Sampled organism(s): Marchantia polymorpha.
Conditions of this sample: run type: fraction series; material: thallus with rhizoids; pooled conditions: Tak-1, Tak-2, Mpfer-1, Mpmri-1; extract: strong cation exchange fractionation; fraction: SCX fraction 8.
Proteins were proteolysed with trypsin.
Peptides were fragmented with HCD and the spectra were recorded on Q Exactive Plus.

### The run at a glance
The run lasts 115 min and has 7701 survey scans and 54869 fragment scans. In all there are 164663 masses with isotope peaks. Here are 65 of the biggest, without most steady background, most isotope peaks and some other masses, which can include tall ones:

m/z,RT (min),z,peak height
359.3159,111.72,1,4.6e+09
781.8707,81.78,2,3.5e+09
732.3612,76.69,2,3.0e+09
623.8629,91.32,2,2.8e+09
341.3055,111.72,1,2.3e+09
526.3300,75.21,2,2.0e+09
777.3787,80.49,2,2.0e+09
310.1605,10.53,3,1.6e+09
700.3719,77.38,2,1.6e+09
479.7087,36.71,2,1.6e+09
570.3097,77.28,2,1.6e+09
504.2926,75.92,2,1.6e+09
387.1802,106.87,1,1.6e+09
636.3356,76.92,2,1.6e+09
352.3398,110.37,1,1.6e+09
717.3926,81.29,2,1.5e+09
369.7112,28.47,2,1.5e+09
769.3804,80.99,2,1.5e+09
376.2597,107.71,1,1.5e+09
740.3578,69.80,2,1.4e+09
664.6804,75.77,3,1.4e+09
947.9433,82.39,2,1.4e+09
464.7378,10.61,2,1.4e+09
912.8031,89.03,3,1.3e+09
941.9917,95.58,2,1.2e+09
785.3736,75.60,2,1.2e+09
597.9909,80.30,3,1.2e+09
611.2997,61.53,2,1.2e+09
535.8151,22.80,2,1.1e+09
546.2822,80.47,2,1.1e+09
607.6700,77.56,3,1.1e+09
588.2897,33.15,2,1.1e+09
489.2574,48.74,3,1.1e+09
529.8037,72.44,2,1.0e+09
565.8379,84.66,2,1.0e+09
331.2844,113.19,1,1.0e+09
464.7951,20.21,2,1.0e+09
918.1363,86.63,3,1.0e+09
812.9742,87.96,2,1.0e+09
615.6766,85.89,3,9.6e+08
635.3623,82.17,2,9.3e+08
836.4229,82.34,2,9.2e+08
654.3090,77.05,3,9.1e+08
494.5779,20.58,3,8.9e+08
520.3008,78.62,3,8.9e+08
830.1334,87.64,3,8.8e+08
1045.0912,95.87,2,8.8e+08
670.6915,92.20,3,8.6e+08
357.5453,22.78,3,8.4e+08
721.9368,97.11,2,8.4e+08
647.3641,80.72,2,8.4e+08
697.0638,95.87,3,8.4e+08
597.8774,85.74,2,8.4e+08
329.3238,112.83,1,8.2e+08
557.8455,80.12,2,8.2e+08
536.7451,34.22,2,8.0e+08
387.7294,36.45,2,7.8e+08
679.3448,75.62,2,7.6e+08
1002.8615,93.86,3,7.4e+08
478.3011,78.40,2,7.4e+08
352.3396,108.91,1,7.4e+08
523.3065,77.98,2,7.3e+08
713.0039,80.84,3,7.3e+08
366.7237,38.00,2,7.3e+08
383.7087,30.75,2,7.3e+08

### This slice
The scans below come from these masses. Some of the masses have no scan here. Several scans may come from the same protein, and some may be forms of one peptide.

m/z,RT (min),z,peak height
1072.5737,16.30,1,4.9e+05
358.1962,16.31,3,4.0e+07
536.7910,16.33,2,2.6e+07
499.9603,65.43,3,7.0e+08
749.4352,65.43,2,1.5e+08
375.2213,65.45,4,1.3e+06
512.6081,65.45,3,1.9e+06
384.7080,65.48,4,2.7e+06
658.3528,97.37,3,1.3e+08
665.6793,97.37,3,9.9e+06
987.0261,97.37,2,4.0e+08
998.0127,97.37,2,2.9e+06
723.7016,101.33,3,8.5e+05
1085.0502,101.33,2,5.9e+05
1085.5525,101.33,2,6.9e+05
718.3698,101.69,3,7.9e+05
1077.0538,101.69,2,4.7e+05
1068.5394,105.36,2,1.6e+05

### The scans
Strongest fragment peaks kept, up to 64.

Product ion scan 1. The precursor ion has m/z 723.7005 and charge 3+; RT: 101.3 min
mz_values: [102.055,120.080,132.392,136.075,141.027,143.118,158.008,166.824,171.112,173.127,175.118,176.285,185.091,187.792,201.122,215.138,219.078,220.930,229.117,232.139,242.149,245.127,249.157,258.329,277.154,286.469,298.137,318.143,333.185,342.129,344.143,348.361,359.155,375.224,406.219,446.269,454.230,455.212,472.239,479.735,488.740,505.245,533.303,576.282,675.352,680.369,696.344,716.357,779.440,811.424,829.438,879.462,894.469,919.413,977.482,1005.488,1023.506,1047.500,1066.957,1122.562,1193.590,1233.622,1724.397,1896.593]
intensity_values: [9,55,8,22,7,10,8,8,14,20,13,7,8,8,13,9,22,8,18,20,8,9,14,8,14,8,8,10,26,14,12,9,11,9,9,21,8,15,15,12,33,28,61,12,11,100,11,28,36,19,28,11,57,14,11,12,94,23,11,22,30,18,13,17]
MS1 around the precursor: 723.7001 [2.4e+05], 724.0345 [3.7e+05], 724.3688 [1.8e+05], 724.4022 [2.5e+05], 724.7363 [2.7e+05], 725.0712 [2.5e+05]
Likeliest peptide: QTELPFLM(ox)AVEDVFSITGR
P(correct): 0.99
Alternative assignments: nothing close
Fragment assignments:
m/z 175.118: y1
m/z 232.139: y2
m/z 333.185: y3
m/z 446.269: y4
m/z 533.303: y5
m/z 680.369: y6
m/z 779.440: y7
m/z 894.469: y8
m/z 1023.506: y9
m/z 1122.562: y10
m/z 359.155: b3
m/z 472.239: b4
m/z 716.357: b6
m/z 829.438: b7
m/z 1047.500: b9
m/z 1005.488: y9-18
m/z 342.129: b3-17
m/z 454.230: b4-18
m/z 455.212: b4-17
m/z 811.424: b7-18
m/z 143.118: internal-AV-28
m/z 171.112: internal-AV
m/z 173.127: internal-SI-28
m/z 201.122: internal-SI
m/z 215.138: internal-IT
m/z 219.078: internal-M(ox)A
m/z 229.117: internal-VE
m/z 245.127: internal-PF
m/z 344.143: internal-VED
m/z 505.245: internal-PFLM(ox)
m/z 576.282: internal-PFLM(ox)A
m/z 675.352: internal-PFLM(ox)AV
m/z 102.055: immonium E
m/z 120.080: immonium F

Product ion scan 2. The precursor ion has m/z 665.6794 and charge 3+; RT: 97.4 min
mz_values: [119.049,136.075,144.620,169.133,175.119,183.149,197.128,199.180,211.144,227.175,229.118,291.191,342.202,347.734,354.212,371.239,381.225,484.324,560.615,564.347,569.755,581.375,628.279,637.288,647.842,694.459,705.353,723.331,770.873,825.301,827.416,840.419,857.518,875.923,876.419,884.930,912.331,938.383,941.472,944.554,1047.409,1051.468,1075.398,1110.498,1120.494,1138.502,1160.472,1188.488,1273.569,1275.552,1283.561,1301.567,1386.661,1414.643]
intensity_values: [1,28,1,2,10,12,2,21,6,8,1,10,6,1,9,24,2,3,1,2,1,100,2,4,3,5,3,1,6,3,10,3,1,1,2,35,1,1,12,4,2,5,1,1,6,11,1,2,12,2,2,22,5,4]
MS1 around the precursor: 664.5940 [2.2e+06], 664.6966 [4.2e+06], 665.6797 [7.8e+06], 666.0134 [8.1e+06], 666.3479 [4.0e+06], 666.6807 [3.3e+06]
Likeliest peptide: ILDLMDNVDSYIPIPVR and a sodium ion in place of a proton (+21.982 Da), position not fixed by the fragments
P(correct): 0.90
Alternative assignments: nothing close
Fragment assignments:
m/z 175.119: y1
m/z 371.239: y3
m/z 484.324: y4
m/z 581.375: y5
m/z 291.191: y5^2+
m/z 694.459: y6
m/z 347.734: y6^2+
m/z 857.518: y7
m/z 944.554: y8
m/z 705.353: y12^2+
m/z 770.873: y13^2+
m/z 827.416: y14^2+
m/z 884.930: y15^2+
m/z 941.472: y16^2+
m/z 227.175: b2
m/z 342.202: b3
m/z 723.331: b6
m/z 1051.468: b9
m/z 1138.502: b10
m/z 1301.567: b11
m/z 1414.643: b12
m/z 354.212: y3-17
m/z 564.347: y5-17
m/z 875.923: y15-18^2+
m/z 876.419: y15-17^2+
m/z 1120.494: b10-18
m/z 1283.561: b11-18
m/z 199.180: a2
m/z 1273.569: a11
m/z 1386.661: a12
m/z 169.133: internal-PV-28
m/z 183.149: internal-IP-28
m/z 197.128: internal-PV
m/z 211.144: internal-IP
m/z 229.118: internal-LD
m/z 136.075: immonium Y

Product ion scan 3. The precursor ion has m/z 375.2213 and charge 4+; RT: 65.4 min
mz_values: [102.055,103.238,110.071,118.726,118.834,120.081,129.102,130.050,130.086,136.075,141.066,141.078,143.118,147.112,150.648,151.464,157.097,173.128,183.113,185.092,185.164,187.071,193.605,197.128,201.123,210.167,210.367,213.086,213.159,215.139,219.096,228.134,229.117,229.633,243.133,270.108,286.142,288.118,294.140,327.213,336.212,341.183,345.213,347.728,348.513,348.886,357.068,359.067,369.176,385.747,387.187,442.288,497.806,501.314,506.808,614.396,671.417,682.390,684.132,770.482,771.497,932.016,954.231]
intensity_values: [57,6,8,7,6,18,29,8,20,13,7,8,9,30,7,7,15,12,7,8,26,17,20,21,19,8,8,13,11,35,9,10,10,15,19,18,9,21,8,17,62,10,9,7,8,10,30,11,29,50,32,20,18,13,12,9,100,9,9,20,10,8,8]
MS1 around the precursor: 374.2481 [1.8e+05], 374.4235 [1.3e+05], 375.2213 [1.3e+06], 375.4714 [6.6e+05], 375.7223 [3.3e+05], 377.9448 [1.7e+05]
Likeliest peptide: VGETVELVGLRPTK
P(correct): 0.99
Alternative assignments: nothing close
Fragment assignments:
m/z 147.112: y1
m/z 345.213: y3
m/z 501.314: y4
m/z 614.396: y5
m/z 671.417: y6
m/z 336.212: y6^2+
m/z 770.482: y7
m/z 385.747: y7^2+
m/z 442.288: y8^2+
m/z 506.808: y9^2+
m/z 157.097: b2
m/z 286.142: b3
m/z 387.187: b4
m/z 130.086: y1-17
m/z 497.806: y9-18^2+
m/z 369.176: b4-18
m/z 129.102: a2
m/z 173.128: internal-TV-28
m/z 183.113: internal-TV-18
m/z 185.164: internal-LV-28
m/z 187.071: internal-GE
m/z 201.123: internal-TV
m/z 213.159: internal-LV
m/z 215.139: internal-EL-28
m/z 229.117: internal-VE
m/z 243.133: internal-EL
m/z 270.108: internal-GET-18
m/z 288.118: internal-GET
m/z 327.213: internal-GLR
m/z 102.055: immonium E

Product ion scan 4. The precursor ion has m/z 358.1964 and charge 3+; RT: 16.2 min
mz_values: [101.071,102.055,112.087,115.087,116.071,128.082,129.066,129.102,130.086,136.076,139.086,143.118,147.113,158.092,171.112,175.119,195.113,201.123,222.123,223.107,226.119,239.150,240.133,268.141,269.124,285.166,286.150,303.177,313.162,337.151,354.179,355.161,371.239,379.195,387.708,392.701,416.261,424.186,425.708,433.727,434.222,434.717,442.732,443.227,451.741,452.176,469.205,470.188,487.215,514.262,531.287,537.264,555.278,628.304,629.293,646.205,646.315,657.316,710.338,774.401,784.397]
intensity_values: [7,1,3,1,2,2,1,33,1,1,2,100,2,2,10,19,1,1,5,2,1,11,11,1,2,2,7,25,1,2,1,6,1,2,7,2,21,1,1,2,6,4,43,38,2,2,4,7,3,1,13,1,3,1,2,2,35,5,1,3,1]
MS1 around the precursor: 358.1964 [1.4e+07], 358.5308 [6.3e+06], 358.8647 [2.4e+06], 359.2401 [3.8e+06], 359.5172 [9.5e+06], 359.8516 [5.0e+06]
Likeliest peptide: GIQKDDIQR
P(correct): 0.99
Alternative assignments: nothing close
Fragment assignments:
m/z 175.119: y1
m/z 303.177: y2
m/z 416.261: y3
m/z 531.287: y4
m/z 646.315: y5
m/z 774.401: y6
m/z 387.708: y6^2+
m/z 451.741: y7^2+
m/z 171.112: b2
m/z 657.316: b6
m/z 158.092: y1-17
m/z 285.166: y2-18
m/z 286.150: y2-17
m/z 514.262: y4-17
m/z 628.304: y5-18
m/z 629.293: y5-17
m/z 379.195: y6-17^2+
m/z 442.732: y7-18^2+
m/z 443.227: y7-17^2+
m/z 143.118: a2
m/z 487.215: internal-QKDD
m/z 101.071: immonium Q
m/z 112.087: immonium R-17

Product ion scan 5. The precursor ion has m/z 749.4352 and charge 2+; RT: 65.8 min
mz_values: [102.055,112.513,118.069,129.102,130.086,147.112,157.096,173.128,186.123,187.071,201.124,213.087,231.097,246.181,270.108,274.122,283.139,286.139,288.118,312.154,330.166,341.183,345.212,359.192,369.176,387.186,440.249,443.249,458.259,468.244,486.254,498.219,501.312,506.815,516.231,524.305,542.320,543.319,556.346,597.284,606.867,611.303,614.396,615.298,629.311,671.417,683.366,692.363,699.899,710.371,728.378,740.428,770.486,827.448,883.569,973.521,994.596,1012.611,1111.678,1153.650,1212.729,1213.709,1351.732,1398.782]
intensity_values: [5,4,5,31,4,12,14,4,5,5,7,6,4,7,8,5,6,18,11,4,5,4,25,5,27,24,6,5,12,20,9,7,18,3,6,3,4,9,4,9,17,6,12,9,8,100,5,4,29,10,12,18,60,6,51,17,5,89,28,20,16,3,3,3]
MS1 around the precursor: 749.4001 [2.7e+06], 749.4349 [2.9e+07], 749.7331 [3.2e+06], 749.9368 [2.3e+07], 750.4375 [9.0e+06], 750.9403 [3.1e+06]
The same neutral mass as scan 3, at another charge and at about the same time. The peaks in common include scan 3's b3, b4, y1, y3, y4, y5, y6 and y7.
Likeliest peptide: VGETVELVGLRPTK
P(correct): 0.99
Alternative assignments: nothing close
Fragment assignments:
m/z 147.112: y1
m/z 345.212: y3
m/z 501.312: y4
m/z 614.396: y5
m/z 671.417: y6
m/z 770.486: y7
m/z 883.569: y8
m/z 1012.611: y9
m/z 1111.678: y10
m/z 556.346: y10^2+
m/z 1212.729: y11
m/z 606.867: y11^2+
m/z 1398.782: y13
m/z 699.899: y13^2+
m/z 157.096: b2
m/z 286.139: b3
m/z 387.186: b4
m/z 486.254: b5
m/z 615.298: b6
m/z 728.378: b7
m/z 827.448: b8
m/z 1153.650: b11
m/z 130.086: y1-17
m/z 994.596: y9-18
m/z 369.176: b4-18
m/z 468.244: b5-18
m/z 597.284: b6-18
m/z 710.371: b7-18
m/z 129.102: a2
m/z 359.192: a4
m/z 458.259: a5
m/z 740.428: parent-18^2+
m/z 173.128: internal-TV-28
m/z 187.071: internal-GE
m/z 201.124: internal-TV
m/z 213.087: internal-ET-18
m/z 231.097: internal-ET
m/z 270.108: internal-GET-18
m/z 288.118: internal-GET
m/z 312.154: internal-ETV-18
m/z 330.166: internal-ETV
m/z 443.249: internal-TVEL
m/z 102.055: immonium E

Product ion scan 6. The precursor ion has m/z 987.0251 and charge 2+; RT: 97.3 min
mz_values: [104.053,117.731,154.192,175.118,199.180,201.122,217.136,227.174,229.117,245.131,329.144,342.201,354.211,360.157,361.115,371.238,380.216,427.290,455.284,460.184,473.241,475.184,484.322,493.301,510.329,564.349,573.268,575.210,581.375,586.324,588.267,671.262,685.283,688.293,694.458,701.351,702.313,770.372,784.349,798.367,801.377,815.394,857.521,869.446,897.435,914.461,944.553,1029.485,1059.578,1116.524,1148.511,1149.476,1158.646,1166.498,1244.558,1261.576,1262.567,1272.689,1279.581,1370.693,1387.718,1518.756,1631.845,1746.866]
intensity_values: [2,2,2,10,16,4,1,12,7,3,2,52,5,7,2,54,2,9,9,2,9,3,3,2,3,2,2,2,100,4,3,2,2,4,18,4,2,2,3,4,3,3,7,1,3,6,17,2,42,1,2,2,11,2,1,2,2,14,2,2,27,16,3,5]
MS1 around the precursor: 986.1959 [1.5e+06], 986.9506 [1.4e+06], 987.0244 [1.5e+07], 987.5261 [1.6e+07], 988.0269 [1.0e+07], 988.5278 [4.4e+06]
Compared with scan 2, the neutral mass is about 21.98 Da lighter. The peaks in common include that scan's b3, y1, y3, y4, y5, y6, y7 and y8. Shifted by that mass: scan 2's b6 to 701.351, b9 to 1029.485, b10 to 1116.524, b11 to 1279.581.
Likeliest peptide: ILDLMDNVDSYIPIPVR
P(correct): 0.99
Alternative assignments: nothing close
Fragment assignments:
m/z 175.118: y1
m/z 371.238: y3
m/z 484.322: y4
m/z 581.375: y5
m/z 694.458: y6
m/z 857.521: y7
m/z 944.553: y8
m/z 1059.578: y9
m/z 1158.646: y10
m/z 1272.689: y11
m/z 1387.718: y12
m/z 1518.756: y13
m/z 1631.845: y14
m/z 1746.866: y15
m/z 227.174: b2
m/z 342.201: b3
m/z 455.284: b4
m/z 586.324: b5
m/z 701.351: b6
m/z 815.394: b7
m/z 914.461: b8
m/z 1029.485: b9
m/z 1116.524: b10
m/z 1279.581: b11
m/z 354.211: y3-17
m/z 564.349: y5-17
m/z 1370.693: y12-17
m/z 798.367: b7-17
m/z 897.435: b8-17
m/z 1261.576: b11-18
m/z 1262.567: b11-17
m/z 199.180: a2
m/z 427.290: a4
m/z 201.122: internal-LD-28
m/z 217.136: internal-LM-28
m/z 229.117: internal-LD
m/z 245.131: internal-LM
m/z 329.144: internal-DNV
m/z 360.157: internal-DLM
m/z 361.115: internal-MDN
m/z 460.184: internal-MDNV
m/z 473.241: internal-LDLM
m/z 475.184: internal-DLMD
m/z 104.053: immonium M

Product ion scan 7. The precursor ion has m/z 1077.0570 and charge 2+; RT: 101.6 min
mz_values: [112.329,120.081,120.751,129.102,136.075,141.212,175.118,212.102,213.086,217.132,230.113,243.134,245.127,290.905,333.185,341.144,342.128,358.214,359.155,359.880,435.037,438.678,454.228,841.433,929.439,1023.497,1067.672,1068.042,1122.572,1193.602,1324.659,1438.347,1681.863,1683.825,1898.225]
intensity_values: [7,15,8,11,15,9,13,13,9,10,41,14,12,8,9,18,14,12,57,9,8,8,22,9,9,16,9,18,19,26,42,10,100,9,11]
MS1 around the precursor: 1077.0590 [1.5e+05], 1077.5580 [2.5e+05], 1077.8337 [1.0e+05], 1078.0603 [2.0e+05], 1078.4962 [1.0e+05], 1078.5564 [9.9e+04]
Relative to scan 1, this peptide measures about 15.98 Da lighter. Shared peaks include scan 1's b3, y1, y3, y9 and y10.
Likeliest peptide: QTELPFLMAVEDVFSITGR
P(correct): 0.90
Alternative assignments: nothing close
Fragment assignments:
m/z 175.118: y1
m/z 333.185: y3
m/z 1023.497: y9
m/z 1122.572: y10
m/z 1193.602: y11
m/z 1324.659: y12
m/z 1681.863: y15
m/z 841.433: y15^2+
m/z 230.113: b2
m/z 359.155: b3
m/z 212.102: b2-18
m/z 213.086: b2-17
m/z 341.144: b3-18
m/z 342.128: b3-17
m/z 454.228: b4-18
m/z 1068.042: parent-18^2+
m/z 217.132: internal-PF-28
m/z 243.134: internal-EL
m/z 245.127: internal-PF
m/z 358.214: internal-LPF
m/z 120.081: immonium F

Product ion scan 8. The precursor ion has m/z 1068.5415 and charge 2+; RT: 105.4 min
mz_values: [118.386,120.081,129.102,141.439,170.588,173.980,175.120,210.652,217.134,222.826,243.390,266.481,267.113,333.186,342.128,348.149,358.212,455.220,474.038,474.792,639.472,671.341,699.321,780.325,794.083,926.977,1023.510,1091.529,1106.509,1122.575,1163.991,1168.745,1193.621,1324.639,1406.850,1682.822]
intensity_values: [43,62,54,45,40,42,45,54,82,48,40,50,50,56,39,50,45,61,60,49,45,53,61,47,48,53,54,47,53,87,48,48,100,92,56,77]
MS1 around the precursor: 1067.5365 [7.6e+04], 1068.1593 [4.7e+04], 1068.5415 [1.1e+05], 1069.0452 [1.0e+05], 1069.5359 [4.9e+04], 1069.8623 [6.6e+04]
Relative to scan 7, this peptide measures about 17.03 Da lighter. Recurring here: that scan's y1, y3, y9, y10, y11 and y12. Shifted by that mass: that scan's b3 to 342.128.
Likeliest peptide: (pyro)-QTELPFLMAVEDVFSITGR
P(correct): 0.90
Alternative assignments: nothing close
Fragment assignments:
m/z 175.120: y1
m/z 333.186: y3
m/z 1023.510: y9
m/z 1122.575: y10
m/z 1193.621: y11
m/z 1324.639: y12
m/z 342.128: b3
m/z 455.220: b4
m/z 358.212: internal-LPF
m/z 120.081: immonium F

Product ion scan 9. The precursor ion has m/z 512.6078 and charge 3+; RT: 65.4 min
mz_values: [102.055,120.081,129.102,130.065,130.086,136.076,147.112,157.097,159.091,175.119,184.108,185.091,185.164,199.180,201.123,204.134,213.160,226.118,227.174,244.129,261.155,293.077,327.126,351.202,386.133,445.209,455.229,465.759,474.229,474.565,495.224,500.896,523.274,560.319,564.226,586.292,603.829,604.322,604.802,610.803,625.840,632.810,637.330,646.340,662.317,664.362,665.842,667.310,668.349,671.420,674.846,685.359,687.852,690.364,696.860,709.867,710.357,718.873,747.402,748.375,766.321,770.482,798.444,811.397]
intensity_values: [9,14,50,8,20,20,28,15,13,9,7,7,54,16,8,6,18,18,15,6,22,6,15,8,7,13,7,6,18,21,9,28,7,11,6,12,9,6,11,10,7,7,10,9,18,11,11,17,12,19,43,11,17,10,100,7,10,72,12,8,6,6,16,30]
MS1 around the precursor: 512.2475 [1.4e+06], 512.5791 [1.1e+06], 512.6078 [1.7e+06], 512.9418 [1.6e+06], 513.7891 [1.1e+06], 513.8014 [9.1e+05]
Likeliest peptide: VGETVELVGLRPTK with a calcium ion in place of two protons (+37.947 Da); the site is not settled
P(correct): 0.40
Alternative assignments: nothing close
Fragment assignments:
m/z 147.112: y1
m/z 671.420: y6
m/z 770.482: y7
m/z 625.840: y11^2+
m/z 690.364: y12^2+
m/z 718.873: y13^2+
m/z 157.097: b2
m/z 766.321: b7
m/z 130.086: y1-17
m/z 709.867: y13-18^2+
m/z 710.357: y13-17^2+
m/z 129.102: a2
m/z 102.055: immonium E

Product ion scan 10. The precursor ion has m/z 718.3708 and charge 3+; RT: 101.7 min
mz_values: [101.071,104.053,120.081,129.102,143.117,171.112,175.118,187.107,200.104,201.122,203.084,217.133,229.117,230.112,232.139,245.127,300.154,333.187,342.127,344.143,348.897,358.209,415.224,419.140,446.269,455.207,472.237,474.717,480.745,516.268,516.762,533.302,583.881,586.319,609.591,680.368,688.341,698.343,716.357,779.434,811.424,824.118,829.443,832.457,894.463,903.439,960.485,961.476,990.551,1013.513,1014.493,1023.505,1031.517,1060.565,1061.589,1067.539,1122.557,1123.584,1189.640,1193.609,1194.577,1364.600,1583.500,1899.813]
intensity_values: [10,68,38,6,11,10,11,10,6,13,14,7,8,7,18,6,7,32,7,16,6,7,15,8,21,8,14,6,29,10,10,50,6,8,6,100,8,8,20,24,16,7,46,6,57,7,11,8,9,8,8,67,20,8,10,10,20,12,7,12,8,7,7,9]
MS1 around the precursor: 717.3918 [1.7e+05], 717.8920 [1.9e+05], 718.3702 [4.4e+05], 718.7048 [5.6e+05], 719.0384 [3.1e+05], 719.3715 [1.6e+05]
Same neutral mass as scan 7, in a different charge state and at about the same time. Shared peaks include scan 7's b2, y1, y3, y9 and y11.
Likeliest peptide: QTELPFLMAVEDVFSITGR
P(correct): 0.99
Alternative assignments: nothing close
Fragment assignments:
m/z 175.118: y1
m/z 232.139: y2
m/z 333.187: y3
m/z 446.269: y4
m/z 533.302: y5
m/z 680.368: y6
m/z 779.434: y7
m/z 894.463: y8
m/z 1023.505: y9
m/z 1193.609: y11
m/z 230.112: b2
m/z 472.237: b4
m/z 716.357: b6
m/z 829.443: b7
m/z 960.485: b8
m/z 1031.517: b9
m/z 342.127: b3-17
m/z 455.207: b4-17
m/z 698.343: b6-18
m/z 811.424: b7-18
m/z 1013.513: b9-18
m/z 1014.493: b9-17
m/z 101.071: a1
m/z 143.117: internal-AV-28
m/z 171.112: internal-AV
m/z 201.122: internal-SI
m/z 203.084: internal-MA
m/z 217.133: internal-PF-28
m/z 229.117: internal-VE
m/z 245.127: internal-PF
m/z 300.154: internal-AVE
m/z 344.143: internal-VED
m/z 358.209: internal-LPF
m/z 104.053: immonium M
m/z 120.081: immonium F

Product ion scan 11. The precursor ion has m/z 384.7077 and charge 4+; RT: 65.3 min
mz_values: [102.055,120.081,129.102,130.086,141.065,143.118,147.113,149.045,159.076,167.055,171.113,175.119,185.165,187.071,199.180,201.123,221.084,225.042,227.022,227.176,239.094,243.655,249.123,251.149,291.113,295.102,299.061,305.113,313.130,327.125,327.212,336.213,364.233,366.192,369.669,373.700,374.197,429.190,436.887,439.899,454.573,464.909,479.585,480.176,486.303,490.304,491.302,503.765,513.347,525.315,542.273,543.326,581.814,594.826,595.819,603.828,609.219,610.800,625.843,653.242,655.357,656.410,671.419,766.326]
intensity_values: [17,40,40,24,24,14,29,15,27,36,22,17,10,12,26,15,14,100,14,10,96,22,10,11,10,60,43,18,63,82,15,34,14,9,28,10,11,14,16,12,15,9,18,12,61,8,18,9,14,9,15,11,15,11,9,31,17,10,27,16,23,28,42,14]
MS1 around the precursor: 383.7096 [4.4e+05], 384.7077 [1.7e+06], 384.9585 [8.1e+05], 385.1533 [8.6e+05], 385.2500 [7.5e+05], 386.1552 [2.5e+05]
Likeliest peptide: VGETVELVGLRPTK with a calcium ion in place of two protons (+37.947 Da); the site is not settled
P(correct): 0.40
Alternative assignments: nothing close
Fragment assignments:
m/z 147.113: y1
m/z 671.419: y6
m/z 336.213: y6^2+
m/z 625.843: y11^2+
m/z 479.585: y13^3+
m/z 653.242: b6
m/z 766.326: b7
m/z 130.086: y1-17
m/z 129.102: a2
m/z 102.055: immonium E

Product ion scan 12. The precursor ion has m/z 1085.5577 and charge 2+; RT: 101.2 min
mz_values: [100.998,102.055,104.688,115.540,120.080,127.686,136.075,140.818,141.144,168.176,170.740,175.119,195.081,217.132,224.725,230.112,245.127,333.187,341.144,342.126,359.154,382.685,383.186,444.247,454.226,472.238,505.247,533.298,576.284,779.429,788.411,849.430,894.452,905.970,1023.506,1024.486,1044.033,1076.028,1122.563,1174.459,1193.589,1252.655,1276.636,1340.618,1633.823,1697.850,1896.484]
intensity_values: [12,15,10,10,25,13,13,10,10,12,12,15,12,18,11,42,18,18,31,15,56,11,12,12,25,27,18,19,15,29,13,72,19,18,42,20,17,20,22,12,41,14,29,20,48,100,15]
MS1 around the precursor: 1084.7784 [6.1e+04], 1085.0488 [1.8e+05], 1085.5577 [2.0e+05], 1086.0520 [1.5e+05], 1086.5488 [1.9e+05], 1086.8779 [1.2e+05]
Likeliest peptide: QTELPFLM(ox)AVEDVFSITGR isolated at M+1
P(correct): 0.90
Alternative assignments: nothing close
Fragment assignments:
m/z 175.119: y1
m/z 333.187: y3
m/z 533.298: y5
m/z 779.429: y7
m/z 894.452: y8
m/z 1023.506: y9
m/z 1122.563: y10
m/z 1697.850: y15
m/z 849.430: y15^2+
m/z 905.970: y16^2+
m/z 230.112: b2
m/z 359.154: b3
m/z 472.238: b4
m/z 341.144: b3-18
m/z 342.126: b3-17
m/z 454.226: b4-18
m/z 1076.028: parent-18^2+
m/z 217.132: internal-PF-28
m/z 245.127: internal-PF
m/z 505.247: internal-PFLM(ox)
m/z 576.284: internal-PFLM(ox)A
m/z 102.055: immonium E
m/z 120.080: immonium F

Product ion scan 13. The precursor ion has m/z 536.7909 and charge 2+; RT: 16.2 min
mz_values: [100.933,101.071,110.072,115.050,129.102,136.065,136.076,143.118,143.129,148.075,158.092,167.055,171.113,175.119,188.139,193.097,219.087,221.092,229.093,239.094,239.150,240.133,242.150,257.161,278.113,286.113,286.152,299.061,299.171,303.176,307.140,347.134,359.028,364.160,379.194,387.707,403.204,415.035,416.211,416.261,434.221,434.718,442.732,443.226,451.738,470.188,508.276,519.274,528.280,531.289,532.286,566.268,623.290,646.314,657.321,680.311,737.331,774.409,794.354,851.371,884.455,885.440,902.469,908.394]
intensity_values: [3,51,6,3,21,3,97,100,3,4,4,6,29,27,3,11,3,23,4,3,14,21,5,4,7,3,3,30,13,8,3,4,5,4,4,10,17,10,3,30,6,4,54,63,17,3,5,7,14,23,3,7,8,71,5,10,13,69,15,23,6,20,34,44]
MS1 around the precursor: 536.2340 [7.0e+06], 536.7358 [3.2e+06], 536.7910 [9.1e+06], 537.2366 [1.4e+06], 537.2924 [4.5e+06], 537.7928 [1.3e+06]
Same neutral mass as scan 4, at another charge and at about the same time. Shared peaks include that scan's y1, y2, y3, y4, y5, y6, y6^2+ and y7^2+.
Likeliest peptide: GIQKDDIQR
P(correct): 0.99
Alternative assignments: nothing close
Fragment assignments:
m/z 175.119: y1
m/z 303.176: y2
m/z 416.261: y3
m/z 531.289: y4
m/z 646.314: y5
m/z 774.409: y6
m/z 387.707: y6^2+
m/z 902.469: y7
m/z 451.738: y7^2+
m/z 508.276: y8^2+
m/z 171.113: b2
m/z 299.171: b3
m/z 657.321: b6
m/z 158.092: y1-17
m/z 286.152: y2-17
m/z 379.194: y6-17^2+
m/z 884.455: y7-18
m/z 885.440: y7-17
m/z 442.732: y7-18^2+
m/z 443.226: y7-17^2+
m/z 143.118: a2
m/z 528.280: parent-17^2+
m/z 242.150: internal-IQ
m/z 257.161: internal-QK
m/z 101.071: immonium Q
Looks chimeric with: YGGGGGGYGGNR, charge 2, m/z 536.23; its peaks: b2 221.092, b3 278.113, y4 403.204, y5 566.268, y6 623.290, y7 680.311, y8 737.331, y9 794.354, y10 851.371, y11 908.394

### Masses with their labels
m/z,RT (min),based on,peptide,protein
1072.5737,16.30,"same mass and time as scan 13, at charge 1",GIQKDDIQR,Elongation factor Tu (A0A176VVX8)
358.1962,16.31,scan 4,GIQKDDIQR,Elongation factor Tu (A0A176VVX8)
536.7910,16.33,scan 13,GIQKDDIQR,Elongation factor Tu (A0A176VVX8)
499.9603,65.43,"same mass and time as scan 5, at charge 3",VGETVELVGLRPTK,Elongation factor Tu (A0A176VVX8)
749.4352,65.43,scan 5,VGETVELVGLRPTK,Elongation factor Tu (A0A176VVX8)
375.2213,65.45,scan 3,VGETVELVGLRPTK,Elongation factor Tu (A0A176VVX8)
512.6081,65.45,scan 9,"VGETVELVGLRPTK and a calcium ion in place of two protons (+37.947 Da), position not fixed by the fragments (only a guess)","Elongation factor Tu (A0A176VVX8), if the peptide is right"
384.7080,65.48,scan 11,"VGETVELVGLRPTK, carrying a calcium ion in place of two protons (+37.947 Da) at an undetermined site (only a guess)","Elongation factor Tu (A0A176VVX8), if the peptide is right"
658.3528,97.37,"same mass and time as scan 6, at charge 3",ILDLMDNVDSYIPIPVR,Elongation factor Tu (A0A176VVX8)
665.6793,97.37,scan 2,"ILDLMDNVDSYIPIPVR and a sodium ion in place of a proton (+21.982 Da), position not fixed by the fragments",Elongation factor Tu (A0A176VVX8)
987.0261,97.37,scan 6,ILDLMDNVDSYIPIPVR,Elongation factor Tu (A0A176VVX8)
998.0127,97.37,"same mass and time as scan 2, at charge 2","ILDLMDNVDSYIPIPVR plus a sodium ion in place of a proton (+21.982 Da), site not determined",Elongation factor Tu (A0A176VVX8)
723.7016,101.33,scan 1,QTELPFLM(ox)AVEDVFSITGR,Elongation factor Tu (A0A176VVX8)
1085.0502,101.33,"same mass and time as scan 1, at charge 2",QTELPFLM(ox)AVEDVFSITGR,Elongation factor Tu (A0A176VVX8)
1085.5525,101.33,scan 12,QTELPFLM(ox)AVEDVFSITGR isolated at M+1,Elongation factor Tu (A0A176VVX8)
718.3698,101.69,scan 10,QTELPFLMAVEDVFSITGR,Elongation factor Tu (A0A176VVX8)
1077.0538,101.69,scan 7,QTELPFLMAVEDVFSITGR,Elongation factor Tu (A0A176VVX8)
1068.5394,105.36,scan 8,(pyro)-QTELPFLMAVEDVFSITGR,Elongation factor Tu (A0A176VVX8)

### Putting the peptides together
- Scans 1, 2, 3, 4, 5, 6, 7, 8, 10, 12 and 13: 4 peptides of Elongation factor Tu (AXG93_1052s1180, A0A176VVX8). These scans cover residues 311-346, 361-374 and 403-411 of its 521 residues. Scans 9 and 11 may belong here too.